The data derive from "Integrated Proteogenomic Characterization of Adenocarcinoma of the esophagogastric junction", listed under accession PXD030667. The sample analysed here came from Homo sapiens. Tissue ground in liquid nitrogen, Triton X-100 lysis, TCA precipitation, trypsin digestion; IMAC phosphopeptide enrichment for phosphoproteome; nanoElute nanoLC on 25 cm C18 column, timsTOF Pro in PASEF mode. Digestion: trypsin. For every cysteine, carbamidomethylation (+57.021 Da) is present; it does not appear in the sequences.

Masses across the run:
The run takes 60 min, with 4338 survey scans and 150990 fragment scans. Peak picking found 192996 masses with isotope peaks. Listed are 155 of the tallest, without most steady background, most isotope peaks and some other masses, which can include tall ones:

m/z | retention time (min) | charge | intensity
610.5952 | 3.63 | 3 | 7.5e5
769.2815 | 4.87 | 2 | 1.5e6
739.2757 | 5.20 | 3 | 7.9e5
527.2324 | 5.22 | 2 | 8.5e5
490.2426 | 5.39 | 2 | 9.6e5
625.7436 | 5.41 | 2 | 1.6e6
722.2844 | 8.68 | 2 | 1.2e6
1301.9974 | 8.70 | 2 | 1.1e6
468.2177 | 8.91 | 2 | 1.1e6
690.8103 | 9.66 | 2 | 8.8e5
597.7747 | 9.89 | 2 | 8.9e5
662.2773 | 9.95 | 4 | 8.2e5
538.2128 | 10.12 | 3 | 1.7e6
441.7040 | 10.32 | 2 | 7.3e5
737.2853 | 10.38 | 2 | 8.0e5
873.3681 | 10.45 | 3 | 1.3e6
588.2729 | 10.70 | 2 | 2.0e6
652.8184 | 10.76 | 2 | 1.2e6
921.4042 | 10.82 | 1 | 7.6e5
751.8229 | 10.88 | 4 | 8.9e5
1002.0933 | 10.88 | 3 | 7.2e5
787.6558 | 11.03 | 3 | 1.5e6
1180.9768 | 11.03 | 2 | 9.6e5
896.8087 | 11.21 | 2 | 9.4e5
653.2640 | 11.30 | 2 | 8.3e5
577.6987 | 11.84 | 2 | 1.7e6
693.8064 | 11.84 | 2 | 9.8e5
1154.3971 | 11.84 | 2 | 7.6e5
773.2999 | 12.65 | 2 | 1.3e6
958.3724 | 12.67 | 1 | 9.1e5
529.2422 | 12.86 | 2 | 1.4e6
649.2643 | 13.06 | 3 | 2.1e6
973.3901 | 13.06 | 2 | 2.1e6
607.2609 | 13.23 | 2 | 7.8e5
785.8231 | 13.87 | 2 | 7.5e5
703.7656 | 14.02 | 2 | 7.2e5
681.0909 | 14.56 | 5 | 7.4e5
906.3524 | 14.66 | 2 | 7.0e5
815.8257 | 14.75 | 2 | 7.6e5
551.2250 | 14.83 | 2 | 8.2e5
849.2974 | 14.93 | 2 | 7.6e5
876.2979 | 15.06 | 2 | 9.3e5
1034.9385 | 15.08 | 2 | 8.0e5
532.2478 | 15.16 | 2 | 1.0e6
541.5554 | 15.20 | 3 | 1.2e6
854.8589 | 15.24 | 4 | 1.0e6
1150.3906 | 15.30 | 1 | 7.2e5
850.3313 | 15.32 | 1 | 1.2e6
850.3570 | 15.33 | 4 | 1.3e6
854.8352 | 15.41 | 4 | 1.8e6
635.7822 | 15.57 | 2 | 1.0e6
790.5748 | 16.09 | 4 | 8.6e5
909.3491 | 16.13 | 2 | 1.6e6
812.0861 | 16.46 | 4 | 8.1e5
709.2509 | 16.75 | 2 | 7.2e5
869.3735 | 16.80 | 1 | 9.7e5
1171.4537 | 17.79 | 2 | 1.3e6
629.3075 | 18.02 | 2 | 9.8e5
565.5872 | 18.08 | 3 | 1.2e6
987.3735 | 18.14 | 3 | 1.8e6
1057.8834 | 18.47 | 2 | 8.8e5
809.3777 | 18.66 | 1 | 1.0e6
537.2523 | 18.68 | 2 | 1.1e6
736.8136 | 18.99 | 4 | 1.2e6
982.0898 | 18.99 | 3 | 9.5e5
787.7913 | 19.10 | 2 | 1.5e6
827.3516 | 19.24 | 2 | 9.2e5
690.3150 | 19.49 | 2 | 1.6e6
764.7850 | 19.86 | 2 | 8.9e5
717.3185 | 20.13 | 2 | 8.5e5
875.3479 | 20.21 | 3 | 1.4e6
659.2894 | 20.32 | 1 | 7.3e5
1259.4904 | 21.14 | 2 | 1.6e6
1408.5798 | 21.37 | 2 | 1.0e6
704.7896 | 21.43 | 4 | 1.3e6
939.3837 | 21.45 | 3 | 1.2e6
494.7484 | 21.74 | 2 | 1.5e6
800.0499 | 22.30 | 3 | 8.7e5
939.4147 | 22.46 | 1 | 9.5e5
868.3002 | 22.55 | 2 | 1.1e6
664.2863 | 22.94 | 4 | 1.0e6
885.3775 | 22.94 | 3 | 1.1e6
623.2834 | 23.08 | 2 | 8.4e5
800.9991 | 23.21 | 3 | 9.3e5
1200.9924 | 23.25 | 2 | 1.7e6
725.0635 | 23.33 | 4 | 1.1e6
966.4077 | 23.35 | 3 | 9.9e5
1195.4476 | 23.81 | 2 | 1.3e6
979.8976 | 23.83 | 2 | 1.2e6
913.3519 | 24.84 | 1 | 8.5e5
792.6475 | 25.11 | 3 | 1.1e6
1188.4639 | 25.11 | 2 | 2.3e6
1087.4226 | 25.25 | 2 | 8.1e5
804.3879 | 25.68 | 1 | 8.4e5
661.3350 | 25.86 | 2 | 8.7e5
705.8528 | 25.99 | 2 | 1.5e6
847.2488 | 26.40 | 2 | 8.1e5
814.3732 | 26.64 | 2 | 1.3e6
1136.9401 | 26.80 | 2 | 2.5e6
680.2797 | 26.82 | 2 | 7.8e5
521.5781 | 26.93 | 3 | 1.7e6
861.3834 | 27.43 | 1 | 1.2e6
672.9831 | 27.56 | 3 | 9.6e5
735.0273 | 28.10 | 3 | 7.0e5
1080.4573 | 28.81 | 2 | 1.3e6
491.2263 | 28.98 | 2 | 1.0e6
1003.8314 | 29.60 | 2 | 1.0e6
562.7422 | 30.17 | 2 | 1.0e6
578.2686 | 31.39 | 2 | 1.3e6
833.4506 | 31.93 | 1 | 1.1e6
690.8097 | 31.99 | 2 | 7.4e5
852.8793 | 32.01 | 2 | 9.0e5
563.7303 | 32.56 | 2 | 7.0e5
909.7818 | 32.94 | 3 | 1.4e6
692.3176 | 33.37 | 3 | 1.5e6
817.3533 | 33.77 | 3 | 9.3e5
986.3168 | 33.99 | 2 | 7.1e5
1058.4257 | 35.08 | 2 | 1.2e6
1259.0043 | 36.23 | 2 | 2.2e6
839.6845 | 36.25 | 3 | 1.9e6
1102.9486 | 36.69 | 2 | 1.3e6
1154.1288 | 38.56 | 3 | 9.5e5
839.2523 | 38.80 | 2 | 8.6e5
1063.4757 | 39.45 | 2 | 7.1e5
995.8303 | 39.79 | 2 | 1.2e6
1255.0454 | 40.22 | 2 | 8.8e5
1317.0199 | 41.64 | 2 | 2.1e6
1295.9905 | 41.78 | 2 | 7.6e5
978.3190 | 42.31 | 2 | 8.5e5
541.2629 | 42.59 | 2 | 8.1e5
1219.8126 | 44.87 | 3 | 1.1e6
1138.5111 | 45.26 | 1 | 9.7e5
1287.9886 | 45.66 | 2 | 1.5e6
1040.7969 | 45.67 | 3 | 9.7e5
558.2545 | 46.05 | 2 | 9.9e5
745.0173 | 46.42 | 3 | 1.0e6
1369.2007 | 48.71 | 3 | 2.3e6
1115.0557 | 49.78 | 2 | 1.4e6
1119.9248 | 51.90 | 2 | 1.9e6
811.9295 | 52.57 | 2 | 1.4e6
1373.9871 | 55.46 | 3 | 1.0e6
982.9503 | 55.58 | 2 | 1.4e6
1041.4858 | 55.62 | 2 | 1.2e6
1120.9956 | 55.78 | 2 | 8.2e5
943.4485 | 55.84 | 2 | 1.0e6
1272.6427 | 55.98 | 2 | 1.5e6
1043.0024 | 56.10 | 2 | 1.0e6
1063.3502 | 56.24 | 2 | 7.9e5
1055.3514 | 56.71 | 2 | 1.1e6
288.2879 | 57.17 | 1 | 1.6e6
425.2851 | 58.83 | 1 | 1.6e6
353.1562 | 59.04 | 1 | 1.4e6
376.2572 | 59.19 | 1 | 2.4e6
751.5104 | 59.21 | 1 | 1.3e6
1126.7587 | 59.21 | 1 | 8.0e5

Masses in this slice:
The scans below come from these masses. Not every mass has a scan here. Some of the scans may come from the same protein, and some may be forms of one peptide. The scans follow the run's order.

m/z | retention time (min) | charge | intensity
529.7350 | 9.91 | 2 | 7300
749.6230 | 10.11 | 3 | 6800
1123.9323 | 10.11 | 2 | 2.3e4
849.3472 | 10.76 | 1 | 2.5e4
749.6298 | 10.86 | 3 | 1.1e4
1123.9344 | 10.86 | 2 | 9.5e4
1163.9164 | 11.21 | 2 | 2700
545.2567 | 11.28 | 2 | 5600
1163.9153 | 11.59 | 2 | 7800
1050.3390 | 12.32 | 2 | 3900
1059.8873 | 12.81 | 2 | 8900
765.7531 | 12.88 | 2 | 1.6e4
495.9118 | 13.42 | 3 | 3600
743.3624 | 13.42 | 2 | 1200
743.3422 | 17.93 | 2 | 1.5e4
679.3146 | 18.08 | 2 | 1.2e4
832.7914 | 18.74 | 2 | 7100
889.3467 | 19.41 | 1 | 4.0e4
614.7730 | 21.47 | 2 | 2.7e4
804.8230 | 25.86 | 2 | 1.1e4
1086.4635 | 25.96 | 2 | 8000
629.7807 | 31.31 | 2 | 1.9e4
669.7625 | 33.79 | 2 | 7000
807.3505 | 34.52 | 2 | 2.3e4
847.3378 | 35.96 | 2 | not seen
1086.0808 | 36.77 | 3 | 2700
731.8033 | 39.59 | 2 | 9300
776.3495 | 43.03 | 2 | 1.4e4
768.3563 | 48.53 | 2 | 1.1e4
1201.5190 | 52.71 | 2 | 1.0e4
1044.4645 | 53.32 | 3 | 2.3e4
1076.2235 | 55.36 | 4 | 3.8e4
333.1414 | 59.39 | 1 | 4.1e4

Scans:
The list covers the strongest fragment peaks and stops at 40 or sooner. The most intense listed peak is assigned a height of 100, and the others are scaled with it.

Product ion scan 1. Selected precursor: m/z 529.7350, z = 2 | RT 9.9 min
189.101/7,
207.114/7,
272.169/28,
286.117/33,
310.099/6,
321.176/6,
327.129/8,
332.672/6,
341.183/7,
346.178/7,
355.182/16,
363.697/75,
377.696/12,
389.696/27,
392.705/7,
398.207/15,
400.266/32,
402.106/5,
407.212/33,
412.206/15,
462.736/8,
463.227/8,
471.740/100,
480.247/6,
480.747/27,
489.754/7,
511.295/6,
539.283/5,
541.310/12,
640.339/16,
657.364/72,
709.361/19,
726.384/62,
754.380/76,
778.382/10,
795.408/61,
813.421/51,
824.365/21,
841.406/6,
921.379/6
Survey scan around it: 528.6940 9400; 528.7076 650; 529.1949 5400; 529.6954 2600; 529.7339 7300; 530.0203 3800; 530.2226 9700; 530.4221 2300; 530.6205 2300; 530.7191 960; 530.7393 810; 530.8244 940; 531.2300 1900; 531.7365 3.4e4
Labelled peaks: a2 at 207.114; y2 at 272.169; y6-H3PO4++ at 363.697; y3 at 400.266; b3 at 402.106; y7-H3PO4++ at 407.212; prec-H3PO4++ at 480.747; y4-H2O at 511.295; y5-NH3 at 640.339; y5 at 657.364; y6-H3PO4 at 726.384; y7-H3PO4 at 813.421; y6 at 824.365
Best hit: FSS[+79.9663]QEKPR [confident, 99%]

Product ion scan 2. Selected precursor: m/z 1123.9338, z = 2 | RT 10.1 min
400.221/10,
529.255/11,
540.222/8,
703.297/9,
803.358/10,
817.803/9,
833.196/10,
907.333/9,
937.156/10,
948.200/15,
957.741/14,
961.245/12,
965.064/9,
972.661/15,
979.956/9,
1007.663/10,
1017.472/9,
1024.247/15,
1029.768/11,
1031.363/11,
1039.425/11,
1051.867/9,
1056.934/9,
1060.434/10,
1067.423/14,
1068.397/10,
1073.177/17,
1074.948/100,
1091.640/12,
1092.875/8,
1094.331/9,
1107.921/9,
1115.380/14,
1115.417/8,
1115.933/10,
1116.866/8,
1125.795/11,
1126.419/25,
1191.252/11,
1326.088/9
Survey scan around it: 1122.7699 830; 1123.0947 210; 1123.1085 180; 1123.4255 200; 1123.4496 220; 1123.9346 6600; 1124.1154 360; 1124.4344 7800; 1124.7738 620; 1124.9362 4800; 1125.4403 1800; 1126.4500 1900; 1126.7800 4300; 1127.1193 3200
Labelled peaks: b4 at 400.221; b5 at 529.255; y7-H3PO4 at 703.297; y19++ at 1031.363; prec-H3PO4++ at 1074.948; prec-NH3++ at 1115.417
Best hit: KGDVEGSQSQDEGEGSGES[+79.9663]ER [doubtful, 30%] or KGDVEGSQSQDEGEGS[+79.9663]GESER [doubtful, 25%] or something unlisted [tentative, 45%]

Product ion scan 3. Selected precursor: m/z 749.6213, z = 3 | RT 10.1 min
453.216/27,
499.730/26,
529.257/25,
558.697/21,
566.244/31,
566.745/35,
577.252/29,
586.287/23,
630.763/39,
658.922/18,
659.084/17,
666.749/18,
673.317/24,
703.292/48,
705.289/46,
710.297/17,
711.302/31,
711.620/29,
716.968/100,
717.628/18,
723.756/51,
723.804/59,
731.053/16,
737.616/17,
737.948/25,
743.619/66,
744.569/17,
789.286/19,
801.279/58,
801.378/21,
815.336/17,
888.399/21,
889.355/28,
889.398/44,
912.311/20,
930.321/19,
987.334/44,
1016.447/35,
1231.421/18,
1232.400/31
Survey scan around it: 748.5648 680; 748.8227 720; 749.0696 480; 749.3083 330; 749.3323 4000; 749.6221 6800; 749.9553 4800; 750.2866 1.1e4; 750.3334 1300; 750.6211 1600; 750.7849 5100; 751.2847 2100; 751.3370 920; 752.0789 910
Labelled peaks: b10-H2O++ at 499.730; b5 at 529.257; y10++ at 558.697; b11++ at 566.244; b11++ iso1 at 566.745; y5 at 577.252; b6 at 586.287; b12++ at 630.763; b7 at 673.317; y7-H3PO4 at 703.292; prec-H3PO4+++ at 716.968; y13++ at 723.756; b14++ at 723.804; prec-H2O+++ at 743.619; y7 at 801.279; b8 at 801.378; b17-H3PO4++ at 815.336; b9 at 888.399; y9-H3PO4 at 889.355; y8-H2O at 912.311; y8 at 930.321; y9 at 987.334; b10 at 1016.447; y11 at 1231.421
Best hit: KGDVEGSQSQDEGEGS[+79.9663]GESER [leaning, 80%] or KGDVEGSQSQDEGEGSGES[+79.9663]ER [doubtful, 20%]

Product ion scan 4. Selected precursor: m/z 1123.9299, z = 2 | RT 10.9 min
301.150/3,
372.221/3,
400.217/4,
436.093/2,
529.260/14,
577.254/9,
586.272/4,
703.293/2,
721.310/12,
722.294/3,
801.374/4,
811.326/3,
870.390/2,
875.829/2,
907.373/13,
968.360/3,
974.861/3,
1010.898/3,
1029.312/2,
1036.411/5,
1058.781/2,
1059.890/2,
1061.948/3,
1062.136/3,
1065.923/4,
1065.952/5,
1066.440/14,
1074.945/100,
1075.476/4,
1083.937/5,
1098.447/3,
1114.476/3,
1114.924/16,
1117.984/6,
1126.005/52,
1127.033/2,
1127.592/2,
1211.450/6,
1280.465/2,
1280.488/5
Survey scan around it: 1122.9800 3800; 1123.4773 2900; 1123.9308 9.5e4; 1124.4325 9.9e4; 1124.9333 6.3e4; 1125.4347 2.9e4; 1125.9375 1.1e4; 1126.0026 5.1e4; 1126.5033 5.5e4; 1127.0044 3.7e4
Labelled peaks: b3 at 301.150; a4 at 372.221; b4 at 400.217; b5 at 529.260; y5 at 577.254; b6 at 586.272; y7-H2O at 703.293; y7 at 721.310; b8 at 801.374; b9-H3PO4 at 870.390; y9 at 907.373; b9 at 968.360; y20-H3PO4++ at 1010.898; y10 at 1036.411; y20++ at 1059.890; prec-H3PO4++ at 1074.945; prec-H2O++ at 1114.924; b11 at 1211.450
Best hit: KGDVEGSQS[+79.9663]QDEGEGSGESER [fairly confident, 90%] or KGDVEGS[+79.9663]QSQDEGEGSGESER [doubtful, 5%]

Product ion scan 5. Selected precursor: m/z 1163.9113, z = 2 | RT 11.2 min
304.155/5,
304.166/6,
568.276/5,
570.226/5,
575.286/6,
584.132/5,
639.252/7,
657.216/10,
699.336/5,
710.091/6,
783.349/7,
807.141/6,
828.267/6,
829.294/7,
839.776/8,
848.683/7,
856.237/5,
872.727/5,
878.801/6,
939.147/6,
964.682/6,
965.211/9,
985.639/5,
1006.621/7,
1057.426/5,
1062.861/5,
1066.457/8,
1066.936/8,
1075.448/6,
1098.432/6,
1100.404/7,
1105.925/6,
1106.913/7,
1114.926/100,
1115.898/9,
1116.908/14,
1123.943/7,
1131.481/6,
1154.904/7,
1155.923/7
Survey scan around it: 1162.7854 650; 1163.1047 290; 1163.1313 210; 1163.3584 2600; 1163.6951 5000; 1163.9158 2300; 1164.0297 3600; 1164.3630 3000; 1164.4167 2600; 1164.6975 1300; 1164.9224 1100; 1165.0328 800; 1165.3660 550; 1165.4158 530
Labelled peaks: y2 at 304.166; b6-H2O at 568.276; y5 at 657.216; b8-H2O at 783.349; y19-NH3++ at 1062.861; prec-H3PO4++ at 1114.926; b11 at 1131.481; prec-H2O++ at 1154.904
Best hit: KGDVEGSQSQDEGEGS[+79.9663]GES[+79.9663]ER [doubtful, 35%] or KGDVEGS[+79.9663]QSQDEGEGSGES[+79.9663]ER [doubtful, 10%] or KGDVEGSQS[+79.9663]QDEGEGSGES[+79.9663]ER [doubtful, 10%] or something unlisted [tentative, 45%]

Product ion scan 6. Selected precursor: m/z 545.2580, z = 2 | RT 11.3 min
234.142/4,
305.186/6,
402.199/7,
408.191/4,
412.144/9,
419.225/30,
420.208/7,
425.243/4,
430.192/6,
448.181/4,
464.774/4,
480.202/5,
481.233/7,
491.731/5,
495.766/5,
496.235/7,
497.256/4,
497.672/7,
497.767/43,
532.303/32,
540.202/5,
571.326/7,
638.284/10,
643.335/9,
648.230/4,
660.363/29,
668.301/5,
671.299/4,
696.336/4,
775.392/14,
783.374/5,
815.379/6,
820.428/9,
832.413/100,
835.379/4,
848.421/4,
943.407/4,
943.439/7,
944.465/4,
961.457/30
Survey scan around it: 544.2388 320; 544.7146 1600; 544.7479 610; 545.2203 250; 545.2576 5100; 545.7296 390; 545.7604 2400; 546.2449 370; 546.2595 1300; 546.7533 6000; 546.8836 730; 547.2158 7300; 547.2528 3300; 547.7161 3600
Labelled peaks: y2 at 234.142; y3 at 305.186; y4-NH3 at 402.199; y8-NH3++ at 408.191; b5-H2O at 412.144; y4 at 419.225; y9++ at 481.233; y5 at 532.303; b6-H2O at 540.202; y6-NH3 at 643.335; y6 at 660.363; b7 at 671.299; y7 at 775.392; y8-NH3 at 815.379; y8 at 832.413; b10 at 943.407; y9-H2O at 943.439; y9 at 961.457
Best hit: GAEGDQINASK [confident, 99%]

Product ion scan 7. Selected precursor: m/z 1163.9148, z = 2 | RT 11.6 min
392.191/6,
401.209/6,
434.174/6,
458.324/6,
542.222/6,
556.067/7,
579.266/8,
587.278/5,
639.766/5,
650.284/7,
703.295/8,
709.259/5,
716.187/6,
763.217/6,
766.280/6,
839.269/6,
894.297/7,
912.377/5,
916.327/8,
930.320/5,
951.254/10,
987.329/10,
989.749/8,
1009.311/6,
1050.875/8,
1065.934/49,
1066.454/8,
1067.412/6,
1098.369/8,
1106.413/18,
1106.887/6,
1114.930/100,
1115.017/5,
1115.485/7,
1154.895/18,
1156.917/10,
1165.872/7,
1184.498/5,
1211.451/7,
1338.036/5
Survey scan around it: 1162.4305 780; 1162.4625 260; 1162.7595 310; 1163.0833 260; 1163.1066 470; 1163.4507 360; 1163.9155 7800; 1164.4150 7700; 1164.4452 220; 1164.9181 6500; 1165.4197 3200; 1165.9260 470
Labelled peaks: b13-H3PO4++ at 650.284; y7-H3PO4 at 703.295; y8 at 930.320; y9 at 987.329; y20-H3PO4++ at 1050.875; y10-H2O at 1098.369; prec-H3PO4++ at 1114.930; prec-H2O++ at 1154.895; b11 at 1211.451
Best hit: KGDVEGS[+79.9663]QSQDEGEGSGES[+79.9663]ER [doubtful, 25%] or KGDVEGSQS[+79.9663]QDEGEGSGES[+79.9663]ER [doubtful, 25%] or KGDVEGS[+79.9663]QSQDEGEGS[+79.9663]GESER [doubtful, 20%] or KGDVEGSQS[+79.9663]QDEGEGS[+79.9663]GESER [doubtful, 20%]

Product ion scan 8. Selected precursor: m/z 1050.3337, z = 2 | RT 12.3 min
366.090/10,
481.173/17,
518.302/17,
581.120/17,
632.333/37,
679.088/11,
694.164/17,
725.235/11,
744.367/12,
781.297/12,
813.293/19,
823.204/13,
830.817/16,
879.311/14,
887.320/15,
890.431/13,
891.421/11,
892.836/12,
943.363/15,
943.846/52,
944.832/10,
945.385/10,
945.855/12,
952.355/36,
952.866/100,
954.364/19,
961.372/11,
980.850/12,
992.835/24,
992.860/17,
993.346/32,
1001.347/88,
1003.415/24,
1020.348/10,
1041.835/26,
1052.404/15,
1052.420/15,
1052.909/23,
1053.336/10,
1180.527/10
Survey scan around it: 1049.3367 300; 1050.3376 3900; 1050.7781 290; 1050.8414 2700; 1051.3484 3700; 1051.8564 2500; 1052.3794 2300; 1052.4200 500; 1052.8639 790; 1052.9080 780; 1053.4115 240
Labelled peaks: y4 at 518.302; y5 at 632.333; b6-H3PO4 at 694.164; y6-NH3 at 744.367; b7-H3PO4 at 823.204; y14-H3PO4++ at 887.320; y7 at 890.431; y15-H3PO4++ at 944.832; prec-H3PO4++ at 1001.347; prec-NH3++ at 1041.835
Best hit: [+42.0106]-ADNS[+79.9663]S[+79.9663]DECEEENNKEK [fairly confident, 90%]

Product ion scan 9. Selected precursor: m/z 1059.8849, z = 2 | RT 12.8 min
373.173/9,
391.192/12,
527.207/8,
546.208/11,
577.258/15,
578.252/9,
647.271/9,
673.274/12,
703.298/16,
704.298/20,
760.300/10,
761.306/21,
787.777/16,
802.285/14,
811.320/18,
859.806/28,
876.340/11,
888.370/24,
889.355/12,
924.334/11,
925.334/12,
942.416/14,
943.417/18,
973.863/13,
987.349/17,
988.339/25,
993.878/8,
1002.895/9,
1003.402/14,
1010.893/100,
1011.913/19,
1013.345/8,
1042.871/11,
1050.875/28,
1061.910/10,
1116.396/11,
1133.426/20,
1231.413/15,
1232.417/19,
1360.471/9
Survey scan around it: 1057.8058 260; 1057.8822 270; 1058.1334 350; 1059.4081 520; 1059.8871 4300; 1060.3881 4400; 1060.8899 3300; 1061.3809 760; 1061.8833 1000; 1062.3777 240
Labelled peaks: int(VEGS) at 373.173; y3 at 391.192; b6-H2O at 527.207; y5 at 577.258; b7 at 673.274; y7-H3PO4 at 703.298; b8 at 760.300; y14++ at 787.777; y16++ at 859.806; b9 at 888.370; y9-H3PO4 at 889.355; y17++ at 924.334; y18++ at 973.863; y9 at 987.349; b10 at 1003.402; prec-H3PO4++ at 1010.893; prec-H2O++ at 1050.875; y10 at 1116.396; y11-H3PO4 at 1133.426; y11 at 1231.413; y11 iso1 at 1232.417
Best hit: GDVEGSQSQDEGEGS[+79.9663]GESER [confident, 98%]

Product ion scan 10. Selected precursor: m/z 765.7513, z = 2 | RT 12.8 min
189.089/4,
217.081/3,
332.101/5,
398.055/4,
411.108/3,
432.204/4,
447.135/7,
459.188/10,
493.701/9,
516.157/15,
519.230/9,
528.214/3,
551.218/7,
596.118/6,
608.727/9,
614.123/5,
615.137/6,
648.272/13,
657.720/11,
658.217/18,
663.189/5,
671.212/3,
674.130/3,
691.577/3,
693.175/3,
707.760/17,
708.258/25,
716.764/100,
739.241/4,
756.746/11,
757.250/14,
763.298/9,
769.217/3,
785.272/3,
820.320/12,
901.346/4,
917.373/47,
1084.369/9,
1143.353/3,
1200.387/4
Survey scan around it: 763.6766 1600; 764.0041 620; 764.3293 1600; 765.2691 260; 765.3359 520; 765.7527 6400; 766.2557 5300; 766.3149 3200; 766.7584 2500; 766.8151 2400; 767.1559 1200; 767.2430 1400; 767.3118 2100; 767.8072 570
Labelled peaks: a2 at 189.089; b2 at 217.081; b3 at 332.101; int(DDS[+79.9663]) at 398.055; y3 at 432.204; b4 at 447.135; y8++ at 459.188; y9-H3PO4++ at 493.701; b5-H3PO4 at 516.157; y4 at 519.230; y10-H3PO4++ at 551.218; b5-H2O at 596.118; y11-H3PO4++ at 608.727; b5 at 614.123; y5 at 648.272; y11++ at 657.720; y11++ iso1 at 658.217; b6-H2O at 693.175; prec-H3PO4++ at 716.764; prec-H2O++ at 756.746; prec-H2O++ iso1 at 757.250; y6 at 763.298; y7 at 820.320; y8 at 917.373; y9 at 1084.369
Best hit: SEDDS[+79.9663]PGDESCPR [confident, 99%]

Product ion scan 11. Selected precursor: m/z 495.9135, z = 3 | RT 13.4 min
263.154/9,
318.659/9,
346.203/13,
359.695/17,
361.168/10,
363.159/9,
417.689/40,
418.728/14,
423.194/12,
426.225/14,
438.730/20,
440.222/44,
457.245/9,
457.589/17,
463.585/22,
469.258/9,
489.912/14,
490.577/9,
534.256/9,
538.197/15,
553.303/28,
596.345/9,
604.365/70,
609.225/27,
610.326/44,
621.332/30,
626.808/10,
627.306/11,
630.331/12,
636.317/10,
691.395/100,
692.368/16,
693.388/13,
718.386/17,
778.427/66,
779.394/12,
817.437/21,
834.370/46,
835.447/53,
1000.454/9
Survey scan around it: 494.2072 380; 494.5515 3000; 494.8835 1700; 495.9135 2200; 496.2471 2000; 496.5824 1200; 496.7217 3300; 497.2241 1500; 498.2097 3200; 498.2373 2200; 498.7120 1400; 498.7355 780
Labelled peaks: y6++ at 346.203; b4-H3PO4 at 440.222; prec-H2O+++ at 489.912; b4 at 538.197; b5-H3PO4 at 553.303; y5 at 604.365; b6-H3PO4 at 610.326; b12-H3PO4++ at 621.332; y12-H3PO4++ at 630.331; y6 at 691.395; y7 at 778.427; y8-H2O at 817.437; y8 at 835.447; b10-H3PO4 at 1000.454
Best hit: KQNS[+79.9663]LGSSDTLKK [confident, 99%]

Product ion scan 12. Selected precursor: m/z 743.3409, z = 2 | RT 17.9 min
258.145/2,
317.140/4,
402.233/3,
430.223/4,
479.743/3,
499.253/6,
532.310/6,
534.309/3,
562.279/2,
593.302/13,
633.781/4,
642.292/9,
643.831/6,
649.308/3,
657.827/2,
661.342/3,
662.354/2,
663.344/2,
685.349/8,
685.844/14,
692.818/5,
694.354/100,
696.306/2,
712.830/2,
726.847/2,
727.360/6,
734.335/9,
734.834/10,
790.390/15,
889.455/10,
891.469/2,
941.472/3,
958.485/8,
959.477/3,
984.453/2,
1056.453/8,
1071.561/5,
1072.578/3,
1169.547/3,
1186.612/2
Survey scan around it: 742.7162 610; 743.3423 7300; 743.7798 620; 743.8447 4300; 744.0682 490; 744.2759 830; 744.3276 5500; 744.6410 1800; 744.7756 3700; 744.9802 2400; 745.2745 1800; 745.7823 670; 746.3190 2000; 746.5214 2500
Labelled peaks: y2-H2O at 258.145; b3 at 317.140; a4 at 402.233; b4 at 430.223; y8-H3PO4++ at 479.743; b5-H3PO4 at 499.253; y4 at 532.310; y10-H3PO4++ at 593.302; y10-NH3++ at 633.781; y10++ at 642.292; y11-H3PO4++ at 643.831; y5 at 661.342; y11++ at 692.818; prec-H3PO4++ at 694.354; b6 at 696.306; b7-H3PO4 at 727.360; prec-H2O++ at 734.335; prec-NH3++ at 734.834; y6 at 790.390; y7 at 889.455; y8-H3PO4 at 958.485; b9-H3PO4 at 984.453; y8 at 1056.453; y9-H3PO4 at 1071.561; y9 at 1169.547
Best hit: TTNLS[+79.9663]VEEQKEK [confident, 99%]

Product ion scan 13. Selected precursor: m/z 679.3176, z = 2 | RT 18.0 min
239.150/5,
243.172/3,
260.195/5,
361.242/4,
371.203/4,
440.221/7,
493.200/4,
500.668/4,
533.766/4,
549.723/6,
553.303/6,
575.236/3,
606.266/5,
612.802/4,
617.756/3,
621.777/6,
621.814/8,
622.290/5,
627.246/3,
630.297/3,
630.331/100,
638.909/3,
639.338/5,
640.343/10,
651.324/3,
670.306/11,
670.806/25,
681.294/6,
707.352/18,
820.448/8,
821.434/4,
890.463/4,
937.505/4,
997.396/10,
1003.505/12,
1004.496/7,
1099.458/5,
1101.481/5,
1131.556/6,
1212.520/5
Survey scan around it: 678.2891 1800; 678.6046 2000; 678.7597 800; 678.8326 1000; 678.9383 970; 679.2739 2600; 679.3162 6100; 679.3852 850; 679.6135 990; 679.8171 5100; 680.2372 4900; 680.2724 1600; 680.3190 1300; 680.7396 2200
Labelled peaks: b2-H2O at 239.150; y2-NH3 at 243.172; y2 at 260.195; y3 at 361.242; b3 at 371.203; b4-H3PO4 at 440.221; b10++ at 549.723; b5-H3PO4 at 553.303; b11++ at 606.266; prec-H3PO4++ at 630.331; prec-H2O++ at 670.306; prec-NH3++ at 670.806; y7 at 707.352; y8 at 820.448; b9 at 997.396; y10-H3PO4 at 1003.505; y10 at 1101.481; y11-H3PO4 at 1131.556; y11-NH3 at 1212.520
Best hit: KQNS[+79.9663]LGSSDTLK [confident, 99%]

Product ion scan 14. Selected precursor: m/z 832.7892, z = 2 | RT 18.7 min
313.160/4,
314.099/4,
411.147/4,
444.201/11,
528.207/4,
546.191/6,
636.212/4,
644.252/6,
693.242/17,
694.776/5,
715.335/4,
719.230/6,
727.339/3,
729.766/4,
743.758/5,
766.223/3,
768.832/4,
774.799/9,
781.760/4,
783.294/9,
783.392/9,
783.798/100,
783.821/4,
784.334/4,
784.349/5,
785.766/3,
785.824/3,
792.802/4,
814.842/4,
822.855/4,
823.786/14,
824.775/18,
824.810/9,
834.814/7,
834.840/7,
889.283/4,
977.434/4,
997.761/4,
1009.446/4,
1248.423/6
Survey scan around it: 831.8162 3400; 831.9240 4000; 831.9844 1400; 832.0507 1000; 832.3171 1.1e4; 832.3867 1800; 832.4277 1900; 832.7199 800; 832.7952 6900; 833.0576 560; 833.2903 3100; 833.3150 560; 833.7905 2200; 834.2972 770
Labelled peaks: b3-H3PO4 at 313.160; b3 at 411.147; b4-H3PO4 at 444.201; y4 at 546.191; b11-H3PO4++ at 644.252; b11++ at 693.242; b12-H3PO4++ at 694.776; b12++ at 743.758; prec-H3PO4++ at 783.798; prec-H2O++ at 823.786; b7 at 889.283; b10 at 1248.423
Best hit: RSS[+79.9663]MSMEETEHTC [tentative, 55%] or RS[+79.9663]SMSMEETEHTC [doubtful, 35%] or RSSMS[+79.9663]MEETEHTC [doubtful, 5%]

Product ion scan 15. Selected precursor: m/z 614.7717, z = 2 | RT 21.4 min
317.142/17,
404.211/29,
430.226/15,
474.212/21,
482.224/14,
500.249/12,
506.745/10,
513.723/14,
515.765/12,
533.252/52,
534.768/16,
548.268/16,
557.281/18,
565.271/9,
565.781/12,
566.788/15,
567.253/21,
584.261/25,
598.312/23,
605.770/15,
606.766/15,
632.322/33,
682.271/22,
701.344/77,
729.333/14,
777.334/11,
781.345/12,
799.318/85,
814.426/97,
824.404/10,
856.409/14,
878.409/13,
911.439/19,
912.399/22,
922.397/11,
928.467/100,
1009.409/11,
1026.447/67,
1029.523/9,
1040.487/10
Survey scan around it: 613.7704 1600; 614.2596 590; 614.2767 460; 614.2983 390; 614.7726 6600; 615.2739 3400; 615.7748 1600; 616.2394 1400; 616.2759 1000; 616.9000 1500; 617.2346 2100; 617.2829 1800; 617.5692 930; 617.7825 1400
Relative to scan 12, the neutral mass is about 257.14 Da lighter. Shared peaks include scan 12's b3 and b4. Moved by the same mass: that scan's y5 to 404.211 (y3 here), y6 to 533.252 (y4 here), y7 to 632.322 (y5 here), y8 to 799.318 (y6 here), y9 to 912.399 (y7 here).
Labelled peaks: b3 at 317.142; y3 at 404.211; b4 at 430.226; y8++ at 513.723; y4 at 533.252; prec-H3PO4++ at 565.781; b6-H3PO4 at 598.312; prec-H2O++ at 605.770; y5 at 632.322; y6-H3PO4 at 701.344; y6 at 799.318; y7-H3PO4 at 814.426; y7 at 912.399; y8-H3PO4 at 928.467; y8-NH3 at 1009.409; y8 at 1026.447
Best hit: TTNLS[+79.9663]VEEQK [confident, 99%]

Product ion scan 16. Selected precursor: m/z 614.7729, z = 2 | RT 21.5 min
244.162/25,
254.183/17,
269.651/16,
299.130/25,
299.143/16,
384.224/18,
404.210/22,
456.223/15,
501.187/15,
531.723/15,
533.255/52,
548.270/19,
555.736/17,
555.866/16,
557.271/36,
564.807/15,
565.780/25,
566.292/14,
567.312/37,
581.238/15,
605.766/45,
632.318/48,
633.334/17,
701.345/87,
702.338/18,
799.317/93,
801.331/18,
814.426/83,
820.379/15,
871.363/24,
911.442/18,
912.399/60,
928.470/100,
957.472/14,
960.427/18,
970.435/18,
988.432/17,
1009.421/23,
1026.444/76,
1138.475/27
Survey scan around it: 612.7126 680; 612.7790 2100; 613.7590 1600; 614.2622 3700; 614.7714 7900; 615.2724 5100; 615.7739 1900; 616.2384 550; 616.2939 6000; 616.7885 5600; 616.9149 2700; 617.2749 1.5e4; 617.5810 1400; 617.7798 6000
Same precursor as scan 15 and at about the same time. Shared peaks include that scan's y3, y4, y5, y6, y7 and y8.
Labelled peaks: b3-H2O at 299.130; y3 at 404.210; y4 at 533.255; y9-NH3++ at 555.736; prec-H3PO4++ at 565.780; prec-H2O++ at 605.766; y5 at 632.318; y6-H3PO4 at 701.345; y6 at 799.317; y7-H3PO4 at 814.426; y7 at 912.399; y8-H3PO4 at 928.470; y8-NH3 at 1009.421; y8 at 1026.444
Best hit: TTNLS[+79.9663]VEEQK [confident, 99%]

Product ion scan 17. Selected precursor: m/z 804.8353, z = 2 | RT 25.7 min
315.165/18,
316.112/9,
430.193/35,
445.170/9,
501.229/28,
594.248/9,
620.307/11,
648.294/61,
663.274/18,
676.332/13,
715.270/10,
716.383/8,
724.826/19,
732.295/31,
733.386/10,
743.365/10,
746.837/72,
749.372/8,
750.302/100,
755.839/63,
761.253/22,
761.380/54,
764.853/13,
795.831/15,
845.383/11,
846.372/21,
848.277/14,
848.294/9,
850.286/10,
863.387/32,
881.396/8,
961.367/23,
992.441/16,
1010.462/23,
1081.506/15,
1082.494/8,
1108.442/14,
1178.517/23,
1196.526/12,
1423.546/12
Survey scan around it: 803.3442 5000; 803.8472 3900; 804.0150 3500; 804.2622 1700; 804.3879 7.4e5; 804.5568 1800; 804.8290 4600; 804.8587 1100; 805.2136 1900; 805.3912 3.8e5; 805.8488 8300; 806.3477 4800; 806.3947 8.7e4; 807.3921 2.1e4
Labelled peaks: b3 at 315.165; int(EDA) at 316.112; b4 at 430.193; b5 at 501.229; y5 at 594.248; b6 at 648.294; y6-H3PO4 at 663.274; a7 at 733.386; b7-H2O at 743.365; y7-H3PO4 at 750.302; prec-H3PO4++ at 755.839; y6 at 761.253; b7 at 761.380; prec-H2O++ at 795.831; y7 at 848.294; y8-H3PO4 at 863.387; y8 at 961.367; y9-H3PO4 at 1010.462; y10-H3PO4 at 1081.506; y9 at 1108.442; y11-H3PO4 at 1196.526; y12 at 1423.546
Best hit: GKEDAFISS[+79.9663]CESAK [leaning, 65%] or GKEDAFISSCES[+79.9663]AK [doubtful, 35%]

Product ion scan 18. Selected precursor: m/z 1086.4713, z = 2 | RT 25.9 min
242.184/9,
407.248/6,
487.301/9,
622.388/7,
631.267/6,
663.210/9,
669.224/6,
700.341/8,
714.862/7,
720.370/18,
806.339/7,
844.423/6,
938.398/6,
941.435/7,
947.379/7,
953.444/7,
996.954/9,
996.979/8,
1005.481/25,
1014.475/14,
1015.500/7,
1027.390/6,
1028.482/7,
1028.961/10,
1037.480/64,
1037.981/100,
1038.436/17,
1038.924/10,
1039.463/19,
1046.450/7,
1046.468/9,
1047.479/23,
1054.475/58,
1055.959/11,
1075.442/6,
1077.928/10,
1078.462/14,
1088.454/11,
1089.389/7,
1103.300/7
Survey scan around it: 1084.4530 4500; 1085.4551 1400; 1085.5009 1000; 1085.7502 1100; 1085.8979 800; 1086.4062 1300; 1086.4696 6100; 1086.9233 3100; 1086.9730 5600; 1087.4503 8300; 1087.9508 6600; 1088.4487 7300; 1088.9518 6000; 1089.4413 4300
Labelled peaks: y4 at 487.301; prec-H3PO4++ at 1037.480; prec-H3PO4++ iso1 at 1037.981; prec-CH4SO++ at 1054.475
Best hit: RM[+15.9949]SQENPS[+79.9663]QATETELAQR [doubtful, 25%] or RM[+15.9949]S[+79.9663]QENPSQATETELAQR [doubtful, 15%] or RM[+15.9949]SQENPSQAT[+79.9663]ETELAQR [doubtful, 10%] or RM[+15.9949]SQENPSQATET[+79.9663]ELAQR [doubtful, 10%] or something unlisted [tentative, 40%]

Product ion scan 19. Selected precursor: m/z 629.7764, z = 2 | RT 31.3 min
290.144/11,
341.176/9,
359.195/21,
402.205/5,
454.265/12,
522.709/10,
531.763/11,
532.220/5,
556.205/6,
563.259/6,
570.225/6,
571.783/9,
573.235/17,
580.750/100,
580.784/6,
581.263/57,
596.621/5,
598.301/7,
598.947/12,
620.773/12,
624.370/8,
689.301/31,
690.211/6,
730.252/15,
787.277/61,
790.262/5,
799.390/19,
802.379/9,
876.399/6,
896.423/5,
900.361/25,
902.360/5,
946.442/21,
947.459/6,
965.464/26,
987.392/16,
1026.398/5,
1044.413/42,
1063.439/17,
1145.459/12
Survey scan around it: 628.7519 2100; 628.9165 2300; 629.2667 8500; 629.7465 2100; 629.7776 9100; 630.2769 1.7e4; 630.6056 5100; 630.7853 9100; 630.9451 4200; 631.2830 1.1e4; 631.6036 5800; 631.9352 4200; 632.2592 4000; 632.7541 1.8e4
Labelled peaks: y2 at 290.144; b4-H2O at 341.176; b4 at 359.195; b5-H2O at 454.265; y9++ at 522.709; y4 at 570.225; y10++ at 573.235; prec-H3PO4++ at 580.784; prec-H2O++ at 620.773; y6-H3PO4 at 689.301; y5 at 730.252; y6 at 787.277; y7-H3PO4 at 802.379; y7 at 900.361; y9-H3PO4 at 946.442; y8 at 987.392; y9-H2O at 1026.398; y9 at 1044.413; y10 at 1145.459
Best hit: LTGSLGCS[+79.9663]IDR [confident, 99%]

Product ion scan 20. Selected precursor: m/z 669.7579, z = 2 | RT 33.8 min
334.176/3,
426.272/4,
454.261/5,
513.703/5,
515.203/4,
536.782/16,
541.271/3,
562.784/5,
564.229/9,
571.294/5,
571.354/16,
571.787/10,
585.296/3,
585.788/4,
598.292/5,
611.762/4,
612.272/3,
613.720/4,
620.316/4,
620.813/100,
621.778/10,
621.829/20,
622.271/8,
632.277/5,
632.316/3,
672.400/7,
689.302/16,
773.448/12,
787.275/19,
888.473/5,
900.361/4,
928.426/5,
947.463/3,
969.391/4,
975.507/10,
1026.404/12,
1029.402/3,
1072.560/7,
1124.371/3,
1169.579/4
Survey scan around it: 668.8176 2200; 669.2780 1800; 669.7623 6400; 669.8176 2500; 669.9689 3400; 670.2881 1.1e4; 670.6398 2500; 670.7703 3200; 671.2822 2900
Relative to scan 19, this peptide measures about 79.96 Da heavier. The peaks in common include that scan's y6 and y7. Moved by the same mass: that scan's y9 to 1124.371.
Labelled peaks: b5-H3PO4 at 454.261; y9-H3PO4++ at 513.703; y10-H3PO4++ at 564.229; y5-H3PO4 at 632.277; y6-H3PO4 at 689.302; y6 at 787.275; y7 at 900.361; y8-H3PO4 at 969.391; y9-H3PO4 at 1026.404; y9 at 1124.371
Best hit: LTGS[+79.9663]LGCS[+79.9663]IDR [confident, 98%]

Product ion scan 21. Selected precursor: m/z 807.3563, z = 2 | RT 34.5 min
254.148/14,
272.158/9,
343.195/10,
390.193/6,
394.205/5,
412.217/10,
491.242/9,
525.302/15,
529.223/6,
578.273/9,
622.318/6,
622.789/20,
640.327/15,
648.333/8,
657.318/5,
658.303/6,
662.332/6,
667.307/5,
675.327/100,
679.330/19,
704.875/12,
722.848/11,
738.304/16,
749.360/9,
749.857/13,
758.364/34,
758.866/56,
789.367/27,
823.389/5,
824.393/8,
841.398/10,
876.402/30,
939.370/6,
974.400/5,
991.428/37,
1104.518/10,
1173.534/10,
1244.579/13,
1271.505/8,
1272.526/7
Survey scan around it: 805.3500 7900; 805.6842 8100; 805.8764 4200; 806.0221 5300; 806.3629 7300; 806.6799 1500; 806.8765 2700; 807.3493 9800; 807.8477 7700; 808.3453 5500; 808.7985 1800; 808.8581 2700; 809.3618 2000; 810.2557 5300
Labelled peaks: b3-H2O at 254.148; b3 at 272.158; b4 at 343.195; y3 at 390.193; b5-H3PO4 at 412.217; y4 at 491.242; b6-H3PO4 at 525.302; int(PSTNE) at 529.223; y5 at 578.273; y12-H3PO4++ at 622.789; b7-H3PO4 at 640.327; y6-H2O at 657.318; y6-NH3 at 658.303; y6 at 675.327; y13-H3PO4++ at 679.330; y14-H3PO4++ at 722.848; b7 at 738.304; prec-H3PO4++ at 758.364; prec-H3PO4++ iso1 at 758.866; y7 at 789.367; b9-H3PO4 at 841.398; y8 at 876.402; b9 at 939.370; y9-NH3 at 974.400; y9 at 991.428; y10 at 1104.518; y11-H3PO4 at 1173.534; y12-H3PO4 at 1244.579; y11 at 1271.505
Best hit: ASLAS[+79.9663]LDSNPSTNEK [confident, 99%]

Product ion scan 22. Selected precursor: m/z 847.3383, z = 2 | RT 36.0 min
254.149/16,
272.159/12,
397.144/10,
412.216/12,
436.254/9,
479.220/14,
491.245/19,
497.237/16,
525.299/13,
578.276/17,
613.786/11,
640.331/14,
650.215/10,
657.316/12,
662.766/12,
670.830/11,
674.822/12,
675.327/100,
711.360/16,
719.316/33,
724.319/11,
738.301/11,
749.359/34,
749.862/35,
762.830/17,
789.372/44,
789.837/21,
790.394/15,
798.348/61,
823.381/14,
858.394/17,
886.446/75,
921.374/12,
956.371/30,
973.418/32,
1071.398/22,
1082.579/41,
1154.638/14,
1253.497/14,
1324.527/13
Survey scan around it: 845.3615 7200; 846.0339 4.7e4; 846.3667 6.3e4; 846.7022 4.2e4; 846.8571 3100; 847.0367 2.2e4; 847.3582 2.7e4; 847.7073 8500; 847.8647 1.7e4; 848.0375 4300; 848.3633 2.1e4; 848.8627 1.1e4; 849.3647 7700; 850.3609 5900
Relative to scan 21, the neutral mass is about 79.96 Da heavier. Recurring here: scan 21's b3, b7, y4, y5, y6 and y7. Shifted by that mass: that scan's y8 to 956.371, y9 to 1071.398.
Labelled peaks: b3-H2O at 254.149; b3 at 272.159; b5-H3PO4 at 412.216; y4 at 491.245; b6-H3PO4 at 525.299; y5 at 578.276; b7-H3PO4 at 640.331; y6-H2O at 657.316; y12-H3PO4++ at 662.766; y6 at 675.327; y13-H3PO4++ at 719.316; b7 at 738.301; y14-H3PO4++ at 762.830; y7 at 789.372; prec-H3PO4++ at 798.348; y8-H3PO4 at 858.394; b9-H3PO4 at 921.374; y8 at 956.371; y9-H3PO4 at 973.418; y9 at 1071.398; y11-H3PO4 at 1253.497; y12-H3PO4 at 1324.527
Best hit: ASLAS[+79.9663]LDS[+79.9663]NPSTNEK [confident, 99%]

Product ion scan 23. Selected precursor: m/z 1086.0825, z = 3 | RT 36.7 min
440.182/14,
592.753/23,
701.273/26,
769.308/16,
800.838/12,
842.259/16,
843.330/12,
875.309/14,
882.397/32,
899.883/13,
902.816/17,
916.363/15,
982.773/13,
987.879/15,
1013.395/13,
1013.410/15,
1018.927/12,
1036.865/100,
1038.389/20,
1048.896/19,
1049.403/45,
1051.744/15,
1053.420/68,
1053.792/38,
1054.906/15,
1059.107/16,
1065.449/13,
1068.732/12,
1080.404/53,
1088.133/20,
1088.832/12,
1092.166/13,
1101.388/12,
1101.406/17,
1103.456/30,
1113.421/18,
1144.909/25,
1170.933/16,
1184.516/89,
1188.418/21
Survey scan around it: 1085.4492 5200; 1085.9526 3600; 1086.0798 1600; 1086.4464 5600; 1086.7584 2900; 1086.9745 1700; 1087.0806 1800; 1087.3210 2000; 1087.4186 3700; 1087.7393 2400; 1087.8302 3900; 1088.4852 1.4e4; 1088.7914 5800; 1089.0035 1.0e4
Labelled peaks: b4 at 440.182; b11++ at 592.753; y5 at 701.273; b7 at 769.308; b15++ at 800.838; b8 at 882.397; b17-H3PO4++ at 899.883; y7 at 916.363; y17-H3PO4++ at 987.879; b18++ at 1013.395; y17++ at 1036.865; b19++ at 1048.896; b19++ iso1 at 1049.403; prec-H3PO4+++ at 1053.420; prec-NH3+++ at 1080.404; b20++ at 1113.421; b21++ at 1170.933; b11 at 1184.516
Best hit: SHQSAEELSSQPGDFS[+79.9663]EEAEDSQCCSFK [fairly confident, 85%] or something unlisted [doubtful, 15%]

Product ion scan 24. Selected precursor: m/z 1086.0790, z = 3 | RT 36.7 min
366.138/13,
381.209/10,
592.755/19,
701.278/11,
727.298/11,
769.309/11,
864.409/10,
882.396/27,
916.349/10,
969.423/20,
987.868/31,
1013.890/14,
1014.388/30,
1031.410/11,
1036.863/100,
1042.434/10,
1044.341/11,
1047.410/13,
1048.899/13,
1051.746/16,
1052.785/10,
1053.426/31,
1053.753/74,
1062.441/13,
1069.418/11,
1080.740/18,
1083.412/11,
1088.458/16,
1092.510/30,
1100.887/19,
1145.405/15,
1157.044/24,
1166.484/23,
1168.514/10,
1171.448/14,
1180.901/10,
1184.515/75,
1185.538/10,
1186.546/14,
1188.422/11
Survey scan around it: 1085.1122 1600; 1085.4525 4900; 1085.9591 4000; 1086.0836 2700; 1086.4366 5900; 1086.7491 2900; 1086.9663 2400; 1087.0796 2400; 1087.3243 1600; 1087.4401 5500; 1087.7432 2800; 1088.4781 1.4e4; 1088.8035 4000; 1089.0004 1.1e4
The same precursor as scan 23 and at about the same time. The peaks in common include that scan's b7, b8, b11, b11++, b19++, y5, y7 and y17++.
Labelled peaks: y3 at 381.209; b11++ at 592.755; y5 at 701.278; b7 at 769.309; b8 at 882.396; y7 at 916.349; b9 at 969.423; y17-H3PO4++ at 987.868; y8 at 1031.410; y17++ at 1036.863; b19++ at 1048.899; prec-H3PO4+++ at 1053.426; prec-H3PO4+++ iso1 at 1053.753; y18++ at 1100.887; b11 at 1184.515
Best hit: SHQSAEELSSQPGDFS[+79.9663]EEAEDSQCCSFK [tentative, 55%] or SHQSAEELSSQPGDFSEEAEDS[+79.9663]QCCSFK [doubtful, 30%] or something unlisted [doubtful, 15%]

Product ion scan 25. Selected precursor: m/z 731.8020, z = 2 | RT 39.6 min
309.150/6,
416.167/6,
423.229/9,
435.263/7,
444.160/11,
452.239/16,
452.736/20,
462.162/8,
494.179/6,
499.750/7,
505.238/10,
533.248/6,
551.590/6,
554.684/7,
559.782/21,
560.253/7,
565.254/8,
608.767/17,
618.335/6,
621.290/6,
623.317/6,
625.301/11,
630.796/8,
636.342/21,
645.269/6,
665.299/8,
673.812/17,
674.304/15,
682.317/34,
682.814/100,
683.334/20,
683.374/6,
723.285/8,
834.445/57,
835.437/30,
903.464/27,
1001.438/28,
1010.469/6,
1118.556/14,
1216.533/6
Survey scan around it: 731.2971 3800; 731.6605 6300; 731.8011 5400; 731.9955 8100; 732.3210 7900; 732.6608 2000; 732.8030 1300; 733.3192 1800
Labelled peaks: y3 at 435.263; b4-H2O at 444.160; y8-H3PO4++ at 452.239; b4 at 462.162; y10-H3PO4++ at 559.782; y9++ at 565.254; y10++ at 608.767; y5-H2O at 618.335; y11-H3PO4++ at 625.301; y5 at 636.342; y11-H2O++ at 665.299; y11++ at 674.304; prec-H3PO4++ at 682.814; prec-NH3++ at 723.285; y7 at 834.445; y8-H3PO4 at 903.464; y8 at 1001.438; y10-H3PO4 at 1118.556; y10 at 1216.533
Best hit: DMSQS[+79.9663]PTSNFIR [confident, 99%]

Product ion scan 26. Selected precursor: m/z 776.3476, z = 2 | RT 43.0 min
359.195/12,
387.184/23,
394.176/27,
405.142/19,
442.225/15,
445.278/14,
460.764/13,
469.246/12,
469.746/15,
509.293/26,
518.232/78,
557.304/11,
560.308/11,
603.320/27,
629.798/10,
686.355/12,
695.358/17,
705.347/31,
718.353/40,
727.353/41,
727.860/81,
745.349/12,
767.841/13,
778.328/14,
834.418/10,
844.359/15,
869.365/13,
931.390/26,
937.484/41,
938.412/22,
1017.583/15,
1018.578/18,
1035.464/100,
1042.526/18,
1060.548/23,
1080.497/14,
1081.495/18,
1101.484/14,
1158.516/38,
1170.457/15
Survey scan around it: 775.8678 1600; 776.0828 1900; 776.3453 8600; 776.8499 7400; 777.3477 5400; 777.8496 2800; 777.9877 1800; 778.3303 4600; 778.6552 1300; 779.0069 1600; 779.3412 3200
Labelled peaks: b3 at 394.176; y4-H3PO4 at 445.278; b6-CH4SO at 557.304; y5-H3PO4 at 560.308; prec-H3PO4++ at 727.353; prec-NH3++ at 767.841; y6 at 844.359; y7 at 931.390; y10-H3PO4 at 1060.548; y9 at 1101.484; y10 at 1158.516
Best hit: M[+15.9949]FVGGLSWDTS[+79.9663]KK [leaning, 65%] or M[+15.9949]FVGGLSWDT[+79.9663]SKK [doubtful, 30%]

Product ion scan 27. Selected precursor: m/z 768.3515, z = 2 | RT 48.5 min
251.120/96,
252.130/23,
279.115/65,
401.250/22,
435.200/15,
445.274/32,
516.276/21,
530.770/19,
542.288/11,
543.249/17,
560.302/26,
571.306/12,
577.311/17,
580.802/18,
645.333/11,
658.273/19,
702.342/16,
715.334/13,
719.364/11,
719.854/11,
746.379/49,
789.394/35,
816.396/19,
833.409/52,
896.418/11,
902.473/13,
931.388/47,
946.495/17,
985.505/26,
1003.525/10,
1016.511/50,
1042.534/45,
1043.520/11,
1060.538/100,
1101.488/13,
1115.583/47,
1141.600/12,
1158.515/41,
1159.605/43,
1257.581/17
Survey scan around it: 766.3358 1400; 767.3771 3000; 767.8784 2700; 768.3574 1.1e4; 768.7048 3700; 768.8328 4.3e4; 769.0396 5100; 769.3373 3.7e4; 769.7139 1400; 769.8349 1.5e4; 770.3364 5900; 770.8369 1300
Labelled peaks: a2 at 251.120; b2 at 279.115; b4 at 435.200; y4-H3PO4 at 445.274; y10-H3PO4++ at 530.770; y4 at 543.249; y5-H3PO4 at 560.302; y5 at 658.273; prec-H3PO4++ at 719.364; y6-H3PO4 at 746.379; y7-H3PO4 at 833.409; y7 at 931.388; y8-H3PO4 at 946.495; y9-H3PO4 at 1003.525; y10-H3PO4 at 1060.538; y9 at 1101.488; y10 at 1158.515; y11-H3PO4 at 1159.605; y11 at 1257.581
Best hit: MFVGGLSWDTS[+79.9663]KK [leaning, 75%] or MFVGGLSWDT[+79.9663]SKK [doubtful, 20%]

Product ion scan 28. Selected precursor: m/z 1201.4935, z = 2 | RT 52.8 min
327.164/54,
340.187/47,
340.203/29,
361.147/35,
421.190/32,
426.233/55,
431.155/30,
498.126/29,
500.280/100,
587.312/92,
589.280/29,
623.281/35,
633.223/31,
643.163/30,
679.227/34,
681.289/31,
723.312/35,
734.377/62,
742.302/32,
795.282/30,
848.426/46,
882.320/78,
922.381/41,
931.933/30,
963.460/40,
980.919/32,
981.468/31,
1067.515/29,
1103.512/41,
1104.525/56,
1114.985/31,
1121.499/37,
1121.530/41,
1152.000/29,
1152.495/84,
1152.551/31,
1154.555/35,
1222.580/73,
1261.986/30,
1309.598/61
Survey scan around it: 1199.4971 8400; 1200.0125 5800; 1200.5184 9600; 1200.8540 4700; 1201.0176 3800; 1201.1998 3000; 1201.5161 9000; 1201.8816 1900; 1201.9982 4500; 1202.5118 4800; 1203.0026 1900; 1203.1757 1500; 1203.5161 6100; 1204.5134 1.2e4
Labelled peaks: b4-H3PO4 at 327.164; b5-H3PO4 at 426.233; y4 at 500.280; y5 at 587.312; y6 at 734.377; b8-H3PO4 at 795.282; y7 at 848.426; b9-H3PO4 at 882.320; y8 at 963.460; y18-NH3++ at 980.919; y10-H2O at 1103.512; y10-H2O iso1 at 1104.525; y10 at 1121.530; prec-H3PO4++ at 1152.495; y11 at 1222.580; y12 at 1309.598
Best hit: S[+79.9663]ASVVSS[+79.9663]DSISTSADNFSPDLR [doubtful, 20%] or S[+79.9663]ASVVS[+79.9663]SDSISTSADNFSPDLR [doubtful, 20%] or SAS[+79.9663]VVSS[+79.9663]DSISTSADNFSPDLR [doubtful, 15%] or SAS[+79.9663]VVS[+79.9663]SDSISTSADNFSPDLR [doubtful, 10%] or something unlisted [doubtful, 35%]

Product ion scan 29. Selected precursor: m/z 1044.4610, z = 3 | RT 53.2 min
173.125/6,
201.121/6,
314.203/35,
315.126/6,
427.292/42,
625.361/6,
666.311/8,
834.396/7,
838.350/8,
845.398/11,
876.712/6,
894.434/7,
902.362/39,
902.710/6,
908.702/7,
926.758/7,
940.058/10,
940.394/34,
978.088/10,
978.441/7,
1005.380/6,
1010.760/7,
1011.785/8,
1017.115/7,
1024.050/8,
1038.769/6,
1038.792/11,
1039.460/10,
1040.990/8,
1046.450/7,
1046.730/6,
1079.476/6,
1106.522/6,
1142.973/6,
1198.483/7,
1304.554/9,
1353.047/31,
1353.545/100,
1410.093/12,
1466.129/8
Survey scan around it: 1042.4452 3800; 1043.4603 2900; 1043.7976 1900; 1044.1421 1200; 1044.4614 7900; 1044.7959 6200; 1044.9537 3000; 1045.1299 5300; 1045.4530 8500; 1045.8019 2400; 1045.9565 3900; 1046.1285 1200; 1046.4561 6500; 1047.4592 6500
Labelled peaks: a2 at 173.125; b2 at 201.121; b3 at 314.203; b4 at 427.292; y12++ at 666.311; y15++ at 845.398; y25+++ at 940.058; b17-H2O++ at 940.394; prec-H3PO4+++ at 1011.785; prec-NH3+++ at 1038.792; y19++ at 1046.450; y24++ at 1353.047; y26++ at 1466.129
Best hit: SLILPDS[+79.9663]SFDGTESDRPEGAEYINPGER [doubtful, 30%] or SLILPDSS[+79.9663]FDGTESDRPEGAEYINPGER [doubtful, 25%] or something unlisted [tentative, 45%]

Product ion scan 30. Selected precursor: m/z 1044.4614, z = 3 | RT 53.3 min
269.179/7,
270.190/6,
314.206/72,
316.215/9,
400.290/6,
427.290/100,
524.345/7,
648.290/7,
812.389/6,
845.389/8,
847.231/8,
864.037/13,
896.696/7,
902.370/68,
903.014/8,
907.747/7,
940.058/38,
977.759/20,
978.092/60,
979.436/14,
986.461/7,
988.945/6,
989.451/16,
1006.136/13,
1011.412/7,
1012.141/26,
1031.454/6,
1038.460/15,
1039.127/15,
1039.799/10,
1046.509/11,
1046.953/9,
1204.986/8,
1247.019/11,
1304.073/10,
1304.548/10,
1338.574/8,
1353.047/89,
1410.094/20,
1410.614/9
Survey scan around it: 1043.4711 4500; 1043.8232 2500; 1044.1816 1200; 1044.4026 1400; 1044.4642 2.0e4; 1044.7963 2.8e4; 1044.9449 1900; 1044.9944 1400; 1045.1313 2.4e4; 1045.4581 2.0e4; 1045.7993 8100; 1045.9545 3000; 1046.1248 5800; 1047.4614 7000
Labelled peaks: b3 at 314.206; b4 at 427.290; b5 at 524.345; y15++ at 845.389; y25+++ at 940.058; y26+++ at 977.759; y26+++ iso1 at 978.092; y18++ at 988.945; prec-H2O+++ at 1038.460; y22++ at 1247.019; y24-H3PO4++ at 1304.073; y24++ at 1353.047
Best hit: SLILPDS[+79.9663]SFDGTESDRPEGAEYINPGER [doubtful, 30%] or SLILPDSS[+79.9663]FDGTESDRPEGAEYINPGER [doubtful, 25%] or something unlisted [tentative, 45%]

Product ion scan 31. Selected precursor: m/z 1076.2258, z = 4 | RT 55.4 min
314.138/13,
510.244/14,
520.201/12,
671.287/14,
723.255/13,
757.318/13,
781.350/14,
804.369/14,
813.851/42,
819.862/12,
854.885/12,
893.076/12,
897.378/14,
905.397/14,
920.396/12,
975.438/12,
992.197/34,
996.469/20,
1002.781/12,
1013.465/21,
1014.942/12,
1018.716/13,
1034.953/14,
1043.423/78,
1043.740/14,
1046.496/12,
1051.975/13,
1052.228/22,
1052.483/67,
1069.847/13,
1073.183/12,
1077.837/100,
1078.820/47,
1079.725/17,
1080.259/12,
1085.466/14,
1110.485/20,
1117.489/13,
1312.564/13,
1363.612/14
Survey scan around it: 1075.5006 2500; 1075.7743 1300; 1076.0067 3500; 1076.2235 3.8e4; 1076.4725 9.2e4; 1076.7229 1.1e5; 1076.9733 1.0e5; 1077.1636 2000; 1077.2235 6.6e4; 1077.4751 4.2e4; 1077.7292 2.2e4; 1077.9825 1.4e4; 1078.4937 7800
Labelled peaks: none
Best hit: no confident match

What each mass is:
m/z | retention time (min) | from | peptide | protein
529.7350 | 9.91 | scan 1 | FSS[+79.9663]QEKPR | DOCK10
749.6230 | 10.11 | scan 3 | KGDVEGSQSQDEGEGS[+79.9663]GESER (site uncertain) | SMC3
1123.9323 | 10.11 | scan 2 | KGDVEGSQSQDEGEGSGES[+79.9663]ER (only a guess) | SMC3, if the peptide is right
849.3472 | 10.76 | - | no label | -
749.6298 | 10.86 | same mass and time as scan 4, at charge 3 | KGDVEGSQS[+79.9663]QDEGEGSGESER (site uncertain) | SMC3
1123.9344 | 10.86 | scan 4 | KGDVEGSQS[+79.9663]QDEGEGSGESER (site uncertain) | SMC3
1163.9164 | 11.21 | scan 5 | KGDVEGSQSQDEGEGS[+79.9663]GES[+79.9663]ER (only a guess) | SMC3, if the peptide is right
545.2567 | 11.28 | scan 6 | GAEGDQINASK | HNRNPAB
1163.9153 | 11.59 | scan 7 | KGDVEGS[+79.9663]QSQDEGEGSGES[+79.9663]ER (site uncertain) | SMC3
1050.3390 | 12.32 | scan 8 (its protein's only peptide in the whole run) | [+42.0106]-ADNS[+79.9663]S[+79.9663]DECEEENNKEK | IFT46 (rests on one peptide)
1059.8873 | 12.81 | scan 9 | GDVEGSQSQDEGEGS[+79.9663]GESER | SMC3
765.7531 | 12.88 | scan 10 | SEDDS[+79.9663]PGDESCPR | LYST
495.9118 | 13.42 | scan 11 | KQNS[+79.9663]LGSSDTLKK | LYST
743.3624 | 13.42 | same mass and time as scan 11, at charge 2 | KQNS[+79.9663]LGSSDTLKK | LYST
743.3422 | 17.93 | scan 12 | TTNLS[+79.9663]VEEQKEK | GALNT3
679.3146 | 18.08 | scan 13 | KQNS[+79.9663]LGSSDTLK | LYST
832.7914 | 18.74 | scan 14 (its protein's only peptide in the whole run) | RSS[+79.9663]MSMEETEHTC (site uncertain) | MITF (rests on one peptide)
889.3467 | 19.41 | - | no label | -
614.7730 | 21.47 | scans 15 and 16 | TTNLS[+79.9663]VEEQK | GALNT3
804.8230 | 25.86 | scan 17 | GKEDAFISS[+79.9663]CESAK (site uncertain) | LYST
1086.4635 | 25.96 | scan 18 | RM[+15.9949]SQENPS[+79.9663]QATETELAQR (only a guess) | LYST, if the peptide is right
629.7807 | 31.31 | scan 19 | LTGSLGCS[+79.9663]IDR | LYST
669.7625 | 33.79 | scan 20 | LTGS[+79.9663]LGCS[+79.9663]IDR | LYST
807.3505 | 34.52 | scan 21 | ASLAS[+79.9663]LDSNPSTNEK | DOCK10 (or a close relative)
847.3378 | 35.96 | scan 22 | ASLAS[+79.9663]LDS[+79.9663]NPSTNEK | DOCK10 (or a close relative)
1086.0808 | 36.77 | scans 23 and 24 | SHQSAEELSSQPGDFS[+79.9663]EEAEDSQCCSFK | LYST
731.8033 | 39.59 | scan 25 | DMSQS[+79.9663]PTSNFIR | DOCK10 (or a close relative)
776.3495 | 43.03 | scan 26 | M[+15.9949]FVGGLSWDTS[+79.9663]KK (site uncertain) | HNRNPAB
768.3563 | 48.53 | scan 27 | MFVGGLSWDTS[+79.9663]KK (site uncertain) | HNRNPAB
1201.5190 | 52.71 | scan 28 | S[+79.9663]ASVVSS[+79.9663]DSISTSADNFSPDLR (only a guess) | MTMR2, if the peptide is right
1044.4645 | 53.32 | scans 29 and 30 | SLILPDS[+79.9663]SFDGTESDRPEGAEYINPGER (only a guess) | LYST, if the peptide is right
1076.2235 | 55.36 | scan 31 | no label | -
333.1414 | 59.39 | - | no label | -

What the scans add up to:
- Scans 1, 21, 22 and 25: 3 peptides of Isoform 3 of Dedicator of cytokinesis protein 10 (DOCK10, Q96BY6-3). These scans cover residues 33-40, 867-878 and 1282-1296 of its 2180 residues. 2 of the peptides could also come from a close relative.
- Scans 3, 4, 7 and 9: 2 peptides of Structural maintenance of chromosomes protein 3 (SMC3, Q9UQE7). These scans cover residues 1059-1079 of its 1217 residues. Scans 2 and 5 may belong here too.
- Scans 6, 26 and 27: 2 peptides of Heterogeneous nuclear ribonucleoprotein A/B (HNRNPAB, Q99729). These scans cover residues 53-63 and 71-83 of its 332 residues.
- Scans 10, 11, 13, 17, 19, 20, 23 and 24: 6 peptides of Lysosomal-trafficking regulator (LYST, Q99698). These scans cover residues 1186-1213, 2121-2131, 2146-2172 and 2213-2225 of its 3801 residues. Scans 18, 29 and 30 may belong here too.
- Scans 12, 15 and 16: 2 peptides of Polypeptide N-acetylgalactosaminyltransferase 3 (GALNT3, Q14435). These scans cover residues 130-141 of its 633 residues.